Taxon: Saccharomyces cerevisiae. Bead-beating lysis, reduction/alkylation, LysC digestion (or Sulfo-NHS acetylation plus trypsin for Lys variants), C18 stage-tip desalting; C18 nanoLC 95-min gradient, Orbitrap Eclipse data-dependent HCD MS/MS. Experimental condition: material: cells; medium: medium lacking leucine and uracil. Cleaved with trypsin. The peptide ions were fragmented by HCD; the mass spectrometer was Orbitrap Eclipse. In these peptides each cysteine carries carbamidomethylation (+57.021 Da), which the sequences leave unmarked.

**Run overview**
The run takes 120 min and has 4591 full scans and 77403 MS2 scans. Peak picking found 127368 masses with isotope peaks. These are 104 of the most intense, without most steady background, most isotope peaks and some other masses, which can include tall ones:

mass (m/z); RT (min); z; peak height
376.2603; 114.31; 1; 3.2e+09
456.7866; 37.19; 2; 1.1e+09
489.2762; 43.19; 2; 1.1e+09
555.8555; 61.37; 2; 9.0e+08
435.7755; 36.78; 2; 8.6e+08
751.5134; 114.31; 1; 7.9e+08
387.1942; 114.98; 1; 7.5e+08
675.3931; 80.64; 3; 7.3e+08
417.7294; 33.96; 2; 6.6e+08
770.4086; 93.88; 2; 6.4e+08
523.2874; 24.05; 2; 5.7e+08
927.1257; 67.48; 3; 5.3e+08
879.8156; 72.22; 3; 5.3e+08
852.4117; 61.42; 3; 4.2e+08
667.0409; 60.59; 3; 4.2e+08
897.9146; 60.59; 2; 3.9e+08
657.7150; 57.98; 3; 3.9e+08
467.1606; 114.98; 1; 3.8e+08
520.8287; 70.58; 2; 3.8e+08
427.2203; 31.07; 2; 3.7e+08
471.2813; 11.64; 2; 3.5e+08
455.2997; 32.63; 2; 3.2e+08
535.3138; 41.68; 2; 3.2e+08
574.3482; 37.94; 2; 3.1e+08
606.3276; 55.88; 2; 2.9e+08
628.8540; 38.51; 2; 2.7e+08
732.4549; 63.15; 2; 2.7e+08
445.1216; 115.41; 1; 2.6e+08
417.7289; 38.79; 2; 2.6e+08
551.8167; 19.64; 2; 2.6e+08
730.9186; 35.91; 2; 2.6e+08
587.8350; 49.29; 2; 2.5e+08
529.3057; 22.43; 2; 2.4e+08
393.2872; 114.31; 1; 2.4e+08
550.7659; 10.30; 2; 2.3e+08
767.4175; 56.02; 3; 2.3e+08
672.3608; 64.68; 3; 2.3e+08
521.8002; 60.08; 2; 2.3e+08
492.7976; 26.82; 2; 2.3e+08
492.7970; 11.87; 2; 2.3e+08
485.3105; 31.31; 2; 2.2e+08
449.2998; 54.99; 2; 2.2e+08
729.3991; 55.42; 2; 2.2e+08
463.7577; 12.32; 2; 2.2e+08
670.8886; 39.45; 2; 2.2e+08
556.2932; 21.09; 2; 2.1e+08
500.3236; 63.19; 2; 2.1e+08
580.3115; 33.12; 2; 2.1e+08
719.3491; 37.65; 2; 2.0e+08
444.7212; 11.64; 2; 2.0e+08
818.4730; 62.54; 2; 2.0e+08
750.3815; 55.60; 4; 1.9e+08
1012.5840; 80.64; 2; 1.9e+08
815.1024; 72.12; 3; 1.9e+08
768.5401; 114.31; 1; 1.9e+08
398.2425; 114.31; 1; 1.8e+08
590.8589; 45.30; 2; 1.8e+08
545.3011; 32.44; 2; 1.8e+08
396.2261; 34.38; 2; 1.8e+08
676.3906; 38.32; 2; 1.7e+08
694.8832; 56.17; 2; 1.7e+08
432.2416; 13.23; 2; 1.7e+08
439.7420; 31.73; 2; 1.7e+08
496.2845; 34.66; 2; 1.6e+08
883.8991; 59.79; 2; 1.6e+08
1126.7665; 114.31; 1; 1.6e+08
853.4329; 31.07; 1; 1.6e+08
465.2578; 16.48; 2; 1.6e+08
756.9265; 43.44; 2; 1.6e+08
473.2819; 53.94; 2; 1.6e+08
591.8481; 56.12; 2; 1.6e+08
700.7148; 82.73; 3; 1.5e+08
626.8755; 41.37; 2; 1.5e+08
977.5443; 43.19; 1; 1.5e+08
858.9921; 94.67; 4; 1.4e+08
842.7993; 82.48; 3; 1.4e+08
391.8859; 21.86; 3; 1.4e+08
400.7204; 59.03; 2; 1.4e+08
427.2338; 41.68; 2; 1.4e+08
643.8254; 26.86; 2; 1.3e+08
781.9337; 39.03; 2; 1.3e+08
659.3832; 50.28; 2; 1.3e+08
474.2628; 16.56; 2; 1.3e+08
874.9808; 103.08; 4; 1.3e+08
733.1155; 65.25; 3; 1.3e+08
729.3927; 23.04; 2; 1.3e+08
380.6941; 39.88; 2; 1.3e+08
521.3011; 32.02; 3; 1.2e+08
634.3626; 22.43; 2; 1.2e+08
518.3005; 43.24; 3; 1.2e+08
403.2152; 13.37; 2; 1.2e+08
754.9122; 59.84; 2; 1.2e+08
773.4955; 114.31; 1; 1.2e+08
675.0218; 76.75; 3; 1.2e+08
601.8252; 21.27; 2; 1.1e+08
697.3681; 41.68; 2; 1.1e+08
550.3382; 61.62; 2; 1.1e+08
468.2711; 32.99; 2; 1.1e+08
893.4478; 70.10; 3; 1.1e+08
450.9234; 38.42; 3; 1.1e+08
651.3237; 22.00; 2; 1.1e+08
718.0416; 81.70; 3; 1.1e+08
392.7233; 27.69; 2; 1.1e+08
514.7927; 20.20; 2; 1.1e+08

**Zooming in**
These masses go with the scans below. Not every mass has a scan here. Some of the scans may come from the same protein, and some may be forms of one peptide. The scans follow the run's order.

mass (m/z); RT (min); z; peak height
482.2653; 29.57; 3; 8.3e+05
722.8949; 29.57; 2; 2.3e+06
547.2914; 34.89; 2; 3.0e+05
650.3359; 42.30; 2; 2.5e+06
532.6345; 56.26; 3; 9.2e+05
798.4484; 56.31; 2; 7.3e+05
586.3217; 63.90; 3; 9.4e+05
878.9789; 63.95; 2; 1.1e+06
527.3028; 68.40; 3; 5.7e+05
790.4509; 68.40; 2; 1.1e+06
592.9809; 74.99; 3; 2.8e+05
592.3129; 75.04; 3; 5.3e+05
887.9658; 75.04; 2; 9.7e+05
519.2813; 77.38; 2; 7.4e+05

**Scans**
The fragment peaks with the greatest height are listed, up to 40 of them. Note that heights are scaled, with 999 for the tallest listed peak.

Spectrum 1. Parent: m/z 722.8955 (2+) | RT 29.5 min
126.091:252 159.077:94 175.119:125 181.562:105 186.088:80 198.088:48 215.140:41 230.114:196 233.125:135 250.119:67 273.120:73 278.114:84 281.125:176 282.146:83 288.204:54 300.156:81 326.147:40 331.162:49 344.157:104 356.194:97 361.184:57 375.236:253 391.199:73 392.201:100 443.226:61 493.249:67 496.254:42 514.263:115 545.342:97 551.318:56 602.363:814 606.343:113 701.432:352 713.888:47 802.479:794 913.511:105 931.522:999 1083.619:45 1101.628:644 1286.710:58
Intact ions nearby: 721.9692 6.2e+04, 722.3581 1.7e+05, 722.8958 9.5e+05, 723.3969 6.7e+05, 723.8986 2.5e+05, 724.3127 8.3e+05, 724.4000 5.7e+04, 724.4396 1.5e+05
Fragment ions: y1 +R = 175.12, y2 +L = 288.20, y3 +S = 375.24, y4 +K(ac) = 545.34, y5 +G = 602.36, y6 +V = 701.43, y7 +T = 802.48, y8 +E = 931.52, y9 +K(ac) = 1101.63, y9++ = 551.32, y11 +GQ = 1286.71, b2 +AS = 159.08, b4 +GQ = 344.16, b5 +K(ac) = 514.26, y8-H2O = 913.51, y9-H2O = 1083.62, y10-H2O++ = 606.34, b3-H2O = 198.09, b4-H2O = 326.15, b5-H2O = 496.25, p-H2O++ = 713.89, internal GQ = 186.09, internal SGQ = 273.12, internal K(ac)E-H2O = 282.15, internal K(ac)E = 300.16, internal GQK(ac) = 356.19, internal SGQK(ac) = 443.23, imm K(ac)-NH3 = 126.09
Candidate: ASGQK(ac)ETVGK(ac)SLR (good)
From: ATP-dependent RNA helicase DOB1 (MTR4, P47047)

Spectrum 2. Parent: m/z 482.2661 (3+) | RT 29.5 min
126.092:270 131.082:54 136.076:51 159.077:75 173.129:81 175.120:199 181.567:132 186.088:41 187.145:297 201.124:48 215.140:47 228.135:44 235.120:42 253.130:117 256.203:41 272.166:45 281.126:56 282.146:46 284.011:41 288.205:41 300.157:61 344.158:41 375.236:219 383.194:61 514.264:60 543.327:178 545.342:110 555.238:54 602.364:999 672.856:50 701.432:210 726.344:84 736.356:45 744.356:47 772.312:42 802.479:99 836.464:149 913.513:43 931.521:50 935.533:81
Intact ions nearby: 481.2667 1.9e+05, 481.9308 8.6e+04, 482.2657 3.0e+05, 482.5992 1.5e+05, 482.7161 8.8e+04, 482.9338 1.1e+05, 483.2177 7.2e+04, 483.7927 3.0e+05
Same neutral mass as scan 1, in a different charge state and at about the same time. Recurring here: that scan's y1, y2, y3, y4, y5, y6, y7 and y8.
Fragment ions: y1 +R = 175.12, y2 +L = 288.21, y3 +S = 375.24, y4 +K(ac) = 545.34, y5 +G = 602.36, y6 +V = 701.43, y7 +T = 802.48, y8 +E = 931.52, b2 +AS = 159.08, b4 +GQ = 344.16, b5 +K(ac) = 514.26, b7 +ET = 744.36, y8-H2O = 913.51, b7-H2O = 726.34, a2 = 131.08, internal TV-CO = 173.13, internal GQ = 186.09, internal TV = 201.12, internal GK(ac) = 228.14, internal K(ac)E-H2O = 282.15, internal K(ac)E = 300.16, imm K(ac)-NH3 = 126.09
Candidate: ASGQK(ac)ETVGK(ac)SLR (good)
From: ATP-dependent RNA helicase DOB1 (MTR4, P47047)

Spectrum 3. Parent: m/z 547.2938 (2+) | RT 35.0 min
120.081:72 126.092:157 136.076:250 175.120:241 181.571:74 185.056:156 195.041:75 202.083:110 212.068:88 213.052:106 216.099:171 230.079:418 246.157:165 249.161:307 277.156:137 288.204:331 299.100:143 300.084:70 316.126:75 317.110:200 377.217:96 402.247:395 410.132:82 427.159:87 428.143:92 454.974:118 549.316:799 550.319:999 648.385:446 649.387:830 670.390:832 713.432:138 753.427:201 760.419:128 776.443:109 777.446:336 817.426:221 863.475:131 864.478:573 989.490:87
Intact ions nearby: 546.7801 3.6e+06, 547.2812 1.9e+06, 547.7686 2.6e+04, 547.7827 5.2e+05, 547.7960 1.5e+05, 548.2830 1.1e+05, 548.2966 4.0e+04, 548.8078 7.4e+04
Fragment ions: y1 +R = 175.12, y2 +I = 288.20, y5 +PK(ac)D = 670.39, y6 +M(ox) = 817.43, b2 +LY = 277.16, y6-CH4SO = 753.43, a2 = 249.16, imm K(ac)-NH3 = 126.09, imm Y = 136.08
Candidate: LYM(ox)PK(ac)DIR (good)
From: ATP-dependent RNA helicase DOB1 (MTR4, P47047)

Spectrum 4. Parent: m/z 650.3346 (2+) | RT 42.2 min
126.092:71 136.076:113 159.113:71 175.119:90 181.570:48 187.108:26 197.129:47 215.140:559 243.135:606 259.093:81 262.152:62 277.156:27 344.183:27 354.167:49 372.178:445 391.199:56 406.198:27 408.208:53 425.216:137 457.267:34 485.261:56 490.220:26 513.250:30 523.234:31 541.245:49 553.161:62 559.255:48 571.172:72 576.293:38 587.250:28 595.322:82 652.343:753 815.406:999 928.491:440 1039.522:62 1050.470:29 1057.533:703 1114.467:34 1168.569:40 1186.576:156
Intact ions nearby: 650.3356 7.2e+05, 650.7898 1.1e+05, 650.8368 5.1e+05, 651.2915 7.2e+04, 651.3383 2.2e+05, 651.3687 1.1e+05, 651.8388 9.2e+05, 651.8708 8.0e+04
Fragment ions: y1 +R = 175.12, y2 +S = 262.15, y3 +Y = 425.22, y4 +K(ac) = 595.32, y5 +G = 652.34, y6 +Y = 815.41, y6++ = 408.21, y7 +L = 928.49, y8 +E = 1057.53, y9 +E = 1186.58, b2 +LE = 243.14, b3 +E = 372.18, b4 +L = 485.26, y8-H2O = 1039.52, y9-H2O = 1168.57, b3-H2O = 354.17, a2 = 215.14, a3 = 344.18, a4 = 457.27, internal EE = 259.09, internal LY = 277.16, internal YGK(ac) = 391.20, internal ELY = 406.20, imm K(ac)-NH3 = 126.09, imm Y = 136.08
Candidate: LEELYGK(ac)YSR (firm)
From: ATP-dependent RNA helicase DOB1 (MTR4, P47047)

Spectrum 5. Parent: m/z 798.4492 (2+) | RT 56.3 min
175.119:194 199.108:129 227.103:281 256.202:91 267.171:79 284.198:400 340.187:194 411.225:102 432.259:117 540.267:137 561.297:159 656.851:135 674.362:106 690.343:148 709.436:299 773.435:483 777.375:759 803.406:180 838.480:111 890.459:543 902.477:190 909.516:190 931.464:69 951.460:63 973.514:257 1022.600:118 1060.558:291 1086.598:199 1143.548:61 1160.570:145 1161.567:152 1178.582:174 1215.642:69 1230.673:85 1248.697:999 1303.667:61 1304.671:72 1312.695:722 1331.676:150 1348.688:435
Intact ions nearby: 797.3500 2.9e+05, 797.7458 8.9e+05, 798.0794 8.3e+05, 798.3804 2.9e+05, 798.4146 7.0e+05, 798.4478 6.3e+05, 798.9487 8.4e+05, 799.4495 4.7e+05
Fragment ions: y1 +R = 175.12, y6 = 773.44, y7 +E = 902.48, y8 +A = 973.51, y9 +L = 1086.60, y10 +E = 1215.64, y11 +P = 1312.70, y11++ = 656.85, b2 +LK(ac) = 284.20, y6-CH4SO = 709.44, y7-CH4SO = 838.48, y8-CH4SO = 909.52, y9-CH4SO = 1022.60, y11-CH4SO = 1248.70, b2-NH3 = 267.17, a2 = 256.20, internal PEL = 340.19, internal PELA = 411.23, internal PELAE = 540.27
Candidate: LK(ac)PELAEPLK(ac)AM(ox)R (good)
From: ATP-dependent RNA helicase DOB1 (MTR4, P47047)

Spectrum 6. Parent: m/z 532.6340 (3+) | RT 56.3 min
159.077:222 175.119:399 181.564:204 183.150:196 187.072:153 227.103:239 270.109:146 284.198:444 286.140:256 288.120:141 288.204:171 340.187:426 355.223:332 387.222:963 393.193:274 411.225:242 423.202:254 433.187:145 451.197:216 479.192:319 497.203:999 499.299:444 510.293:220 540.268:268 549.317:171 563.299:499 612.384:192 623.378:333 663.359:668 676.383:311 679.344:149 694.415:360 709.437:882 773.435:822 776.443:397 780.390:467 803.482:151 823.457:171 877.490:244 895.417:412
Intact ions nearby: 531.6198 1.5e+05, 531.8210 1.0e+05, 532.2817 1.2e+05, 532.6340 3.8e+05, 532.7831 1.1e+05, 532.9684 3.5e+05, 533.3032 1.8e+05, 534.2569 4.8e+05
The same neutral mass as scan 5, in a different charge state and at about the same time. The peaks in common include that scan's b2, y1 and y6.
Fragment ions: y1 +R = 175.12, y3 +AM(ox) = 393.19, y4 +K(ac) = 563.30, y5 +L = 676.38, y6 +P = 773.44, y6++ = 387.22, b2 +LK(ac) = 284.20, b4 +PE = 510.29, b5 +L = 623.38, b6 +A = 694.42, b7 +E = 823.46, y4-CH4SO = 499.30, y5-CH4SO = 612.38, y6-CH4SO = 709.44, y6-CH4SO++ = 355.22, internal PEL = 340.19, internal PELA = 411.23, internal PELAE = 540.27
Candidate: LK(ac)PELAEPLK(ac)AM(ox)R (fair)
From: ATP-dependent RNA helicase DOB1 (MTR4, P47047), if the peptide is right

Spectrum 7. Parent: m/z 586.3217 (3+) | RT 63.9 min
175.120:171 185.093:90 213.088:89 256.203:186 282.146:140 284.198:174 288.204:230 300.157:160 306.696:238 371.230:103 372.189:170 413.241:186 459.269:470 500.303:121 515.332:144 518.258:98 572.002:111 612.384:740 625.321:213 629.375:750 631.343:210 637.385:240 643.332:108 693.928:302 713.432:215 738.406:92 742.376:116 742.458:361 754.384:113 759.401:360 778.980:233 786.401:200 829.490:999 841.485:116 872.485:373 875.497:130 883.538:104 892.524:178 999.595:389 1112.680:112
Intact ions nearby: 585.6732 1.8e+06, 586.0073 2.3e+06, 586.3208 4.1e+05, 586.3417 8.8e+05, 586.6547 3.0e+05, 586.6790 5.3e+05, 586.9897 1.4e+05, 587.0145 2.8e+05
Fragment ions: y1 +R = 175.12, y2 +L = 288.20, y4 +DD = 518.26, y5 +L = 631.34, y6 +Q = 759.40, y7 +I = 872.49, b2 +K(ac)I = 284.20, b3 +S = 371.23, b7 = 786.40, y6-NH3 = 742.38, a2 = 256.20
Candidate: K(ac)ISESQAVIQLDDLR (firm)
From: ATP-dependent RNA helicase DOB1 (MTR4, P47047)

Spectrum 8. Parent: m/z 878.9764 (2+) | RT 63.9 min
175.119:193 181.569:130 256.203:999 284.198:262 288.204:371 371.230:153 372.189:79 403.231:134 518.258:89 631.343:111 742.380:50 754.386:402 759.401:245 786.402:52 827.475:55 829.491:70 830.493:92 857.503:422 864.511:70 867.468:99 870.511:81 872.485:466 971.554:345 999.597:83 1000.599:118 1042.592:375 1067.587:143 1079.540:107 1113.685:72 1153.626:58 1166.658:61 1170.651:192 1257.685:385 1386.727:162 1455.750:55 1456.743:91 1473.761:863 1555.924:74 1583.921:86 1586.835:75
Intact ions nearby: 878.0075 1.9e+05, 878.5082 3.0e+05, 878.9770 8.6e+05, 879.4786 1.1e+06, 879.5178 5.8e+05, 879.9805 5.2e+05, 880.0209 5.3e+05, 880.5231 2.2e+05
The same neutral mass as scan 7, in a different charge state and at about the same time. Shared peaks include that scan's b3, b7, y1, y2, y4, y5, y6 and y7.
Fragment ions: y1 +R = 175.12, y2 +L = 288.20, y3 +D = 403.23, y4 +D = 518.26, y5 +L = 631.34, y6 +Q = 759.40, y7 +I = 872.49, y8 +V = 971.55, y9 +A = 1042.59, y10 +Q = 1170.65, y11 +S = 1257.69, y12 +E = 1386.73, y13 +S = 1473.76, y14 +I = 1586.84, b2 +K(ac)I = 284.20, b3 +S = 371.23, b7 = 786.40, y6-NH3 = 742.38, y10-NH3 = 1153.63, y13-H2O = 1455.75, y13-NH3 = 1456.74, b8-H2O = 867.47, a2 = 256.20
Candidate: K(ac)ISESQAVIQLDDLR (firm)
From: ATP-dependent RNA helicase DOB1 (MTR4, P47047)

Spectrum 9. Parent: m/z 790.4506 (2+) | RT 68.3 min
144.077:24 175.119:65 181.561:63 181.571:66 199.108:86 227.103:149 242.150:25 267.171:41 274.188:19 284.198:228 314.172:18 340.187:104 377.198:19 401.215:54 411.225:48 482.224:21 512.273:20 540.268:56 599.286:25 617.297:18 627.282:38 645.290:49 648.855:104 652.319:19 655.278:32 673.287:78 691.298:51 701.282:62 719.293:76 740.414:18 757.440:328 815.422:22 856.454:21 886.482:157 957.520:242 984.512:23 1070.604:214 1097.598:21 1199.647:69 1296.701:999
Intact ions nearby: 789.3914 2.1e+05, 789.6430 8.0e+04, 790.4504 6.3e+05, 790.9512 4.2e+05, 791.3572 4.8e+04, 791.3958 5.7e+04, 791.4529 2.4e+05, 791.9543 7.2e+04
Against scan 5, this peptide measures about 16.00 Da lighter. Shared peaks include that scan's b2 and y1. Moved by the same mass: scan 5's y6 to 757.44, y7 to 886.48, y8 to 957.52, y9 to 1070.60, y10 to 1199.65.
Fragment ions: y1 +R = 175.12, y3 +AM = 377.20, y6 +PLK(ac) = 757.44, y7 +E = 886.48, y8 +A = 957.52, y9 +L = 1070.60, y10 +E = 1199.65, y11 +P = 1296.70, y11++ = 648.86, b2 +LK(ac) = 284.20, y6-NH3 = 740.41, b2-NH3 = 267.17, internal PE-CO = 199.11, internal PE = 227.10, internal K(ac)A = 242.15, internal ELA = 314.17, internal PEL = 340.19, internal PELA = 411.23, internal PELAE = 540.27
Candidate: LK(ac)PELAEPLK(ac)AMR (good)
From: ATP-dependent RNA helicase DOB1 (MTR4, P47047)

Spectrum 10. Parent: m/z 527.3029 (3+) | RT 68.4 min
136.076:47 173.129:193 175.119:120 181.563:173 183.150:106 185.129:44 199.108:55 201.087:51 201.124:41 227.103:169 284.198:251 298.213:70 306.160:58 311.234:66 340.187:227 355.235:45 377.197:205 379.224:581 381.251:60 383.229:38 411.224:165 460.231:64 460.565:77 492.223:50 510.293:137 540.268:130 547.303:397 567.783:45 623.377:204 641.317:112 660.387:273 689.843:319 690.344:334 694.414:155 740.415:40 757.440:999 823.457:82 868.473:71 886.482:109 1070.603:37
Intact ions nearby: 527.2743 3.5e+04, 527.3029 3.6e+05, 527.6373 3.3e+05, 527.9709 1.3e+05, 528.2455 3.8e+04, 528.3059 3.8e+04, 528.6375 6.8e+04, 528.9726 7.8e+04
The same neutral mass as scan 9, at another charge and at about the same time. The peaks in common include scan 9's b2, y1, y3, y6, y7 and y9.
Fragment ions: y1 +R = 175.12, y2 +M = 306.16, y3 +A = 377.20, y4 +K(ac) = 547.30, y5 +L = 660.39, y6 +P = 757.44, y6++ = 379.22, y7 +E = 886.48, y9 +LA = 1070.60, b2 +LK(ac) = 284.20, b3 +P = 381.25, b4 +E = 510.29, b5 +L = 623.38, b6 +A = 694.41, b7 +E = 823.46, y6-NH3 = 740.42, y7-H2O = 868.47, internal LA = 185.13, internal PE-CO = 199.11, internal AE = 201.09, internal PE = 227.10, internal PEL = 340.19, internal LK(ac)A = 355.24, internal PELA = 411.22, internal PELAE = 540.27
Candidate: LK(ac)PELAEPLK(ac)AMR (fair); (ac)-LKPELAEPLK(ac)AMR (speculative)
From: ATP-dependent RNA helicase DOB1 (MTR4, P47047), if the peptide is right

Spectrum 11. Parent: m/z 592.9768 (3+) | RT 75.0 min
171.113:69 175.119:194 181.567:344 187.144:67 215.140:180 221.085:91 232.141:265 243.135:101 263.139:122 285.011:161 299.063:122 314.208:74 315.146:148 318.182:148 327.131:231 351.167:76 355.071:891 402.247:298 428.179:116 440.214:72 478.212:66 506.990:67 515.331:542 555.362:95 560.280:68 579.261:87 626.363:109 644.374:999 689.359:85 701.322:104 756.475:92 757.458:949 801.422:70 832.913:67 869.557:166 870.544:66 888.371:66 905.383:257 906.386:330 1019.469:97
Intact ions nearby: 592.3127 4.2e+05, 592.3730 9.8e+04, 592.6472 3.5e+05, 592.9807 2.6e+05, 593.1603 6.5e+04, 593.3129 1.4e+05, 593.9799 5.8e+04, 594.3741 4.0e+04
Fragment ions: y1 +R = 175.12, y2 +G = 232.14, y3 +K(ac) = 402.25, y4 +L = 515.33, y5 +E = 644.37, y6 +I = 757.46, y7 +I = 870.54, b2 +LG = 171.11, b3 +F = 318.18, b4 +C = 478.21, b5 +T = 579.26, y5-H2O = 626.36, internal IE-CO = 215.14, internal IE = 243.14
Candidate: LGFCTPN(deam)DIIELK(ac)GR picked at isotope +1 (tentative); LGFCTPNDIIELK(ac)GR picked at isotope +2 (tentative)
From: ATP-dependent RNA helicase DOB1 (MTR4, P47047)

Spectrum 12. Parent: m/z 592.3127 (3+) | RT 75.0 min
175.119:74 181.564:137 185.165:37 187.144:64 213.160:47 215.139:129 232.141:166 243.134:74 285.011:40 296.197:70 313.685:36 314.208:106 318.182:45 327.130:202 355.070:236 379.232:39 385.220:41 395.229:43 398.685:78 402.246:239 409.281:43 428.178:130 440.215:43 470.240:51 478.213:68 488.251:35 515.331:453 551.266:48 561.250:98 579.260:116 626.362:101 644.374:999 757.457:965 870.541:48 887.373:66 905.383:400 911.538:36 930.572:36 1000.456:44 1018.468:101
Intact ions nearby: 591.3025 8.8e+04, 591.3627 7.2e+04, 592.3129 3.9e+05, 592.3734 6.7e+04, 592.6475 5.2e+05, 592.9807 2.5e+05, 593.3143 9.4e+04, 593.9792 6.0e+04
Fragment ions: y1 +R = 175.12, y2 +G = 232.14, y3 +K(ac) = 402.25, y4 +L = 515.33, y5 +E = 644.37, y6 +I = 757.46, y6++ = 379.23, y7 +I = 870.54, b3 +LGF = 318.18, b4 +C = 478.21, b5 +T = 579.26, b8 +PND = 905.38, b9 +I = 1018.47, y3-NH3 = 385.22, y5-H2O = 626.36, y5-H2O++ = 313.69, b5-H2O = 561.25, b8-H2O = 887.37, b9-H2O = 1000.46, a5 = 551.27, internal IE-CO = 215.14, internal IE = 243.13, internal PND = 327.13, internal TPND = 428.18, internal PNDI = 440.22
Candidate: LGFCTPNDIIELK(ac)GR (firm)
From: ATP-dependent RNA helicase DOB1 (MTR4, P47047)

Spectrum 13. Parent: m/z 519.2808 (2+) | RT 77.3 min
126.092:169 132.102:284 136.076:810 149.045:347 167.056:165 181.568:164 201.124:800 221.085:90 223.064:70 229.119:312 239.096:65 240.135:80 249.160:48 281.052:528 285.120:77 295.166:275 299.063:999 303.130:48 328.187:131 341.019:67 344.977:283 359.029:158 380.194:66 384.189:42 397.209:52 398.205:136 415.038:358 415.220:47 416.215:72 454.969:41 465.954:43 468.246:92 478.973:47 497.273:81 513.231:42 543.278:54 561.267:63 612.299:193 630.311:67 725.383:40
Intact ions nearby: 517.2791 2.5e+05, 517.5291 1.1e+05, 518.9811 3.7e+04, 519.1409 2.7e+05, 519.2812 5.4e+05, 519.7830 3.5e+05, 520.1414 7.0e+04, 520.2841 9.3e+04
Fragment ions: y1 +L = 132.10, y2 +Y = 295.17, b2 +DI = 229.12, b3 +V = 328.19, b4 +S = 415.22, b6 +AG = 543.28, b7 +S = 630.31, b4-H2O = 397.21, b5-H2O = 468.25, b7-H2O = 612.30, b8-H2O = 725.38, a2 = 201.12, internal SAGS = 303.13, imm Y = 136.08
Candidate: DIVSAGSLYL (firm)
From: ATP-dependent RNA helicase DOB1 (MTR4, P47047)

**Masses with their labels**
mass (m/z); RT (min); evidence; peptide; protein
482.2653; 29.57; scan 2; ASGQK(ac)ETVGK(ac)SLR; MTR4
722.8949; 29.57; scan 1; ASGQK(ac)ETVGK(ac)SLR; MTR4
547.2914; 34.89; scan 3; LYM(ox)PK(ac)DIR; MTR4
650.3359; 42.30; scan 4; LEELYGK(ac)YSR; MTR4
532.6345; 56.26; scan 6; LK(ac)PELAEPLK(ac)AM(ox)R (uncertain); MTR4, if the peptide is right
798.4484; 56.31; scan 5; LK(ac)PELAEPLK(ac)AM(ox)R; MTR4
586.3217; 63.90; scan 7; K(ac)ISESQAVIQLDDLR; MTR4
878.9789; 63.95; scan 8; K(ac)ISESQAVIQLDDLR; MTR4
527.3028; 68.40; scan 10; LK(ac)PELAEPLK(ac)AMR (uncertain); MTR4, if the peptide is right
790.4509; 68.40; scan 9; LK(ac)PELAEPLK(ac)AMR; MTR4
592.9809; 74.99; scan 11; LGFCTPN(deam)DIIELK(ac)GR picked at isotope +1 (uncertain); MTR4
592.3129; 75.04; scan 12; LGFCTPNDIIELK(ac)GR; MTR4
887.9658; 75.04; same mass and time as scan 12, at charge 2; LGFCTPNDIIELK(ac)GR; MTR4
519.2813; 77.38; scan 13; DIVSAGSLYL; MTR4

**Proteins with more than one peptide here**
- Scans 1, 2, 3, 4, 5, 7, 8, 9, 11, 12 and 13: 7 peptides of ATP-dependent RNA helicase DOB1 (MTR4, P47047). These scans cover residues 775-795, 846-855, 869-883, 892-906, 955-967 and 1064-1073 of its 1073 residues. Scans 6 and 10 may belong here too.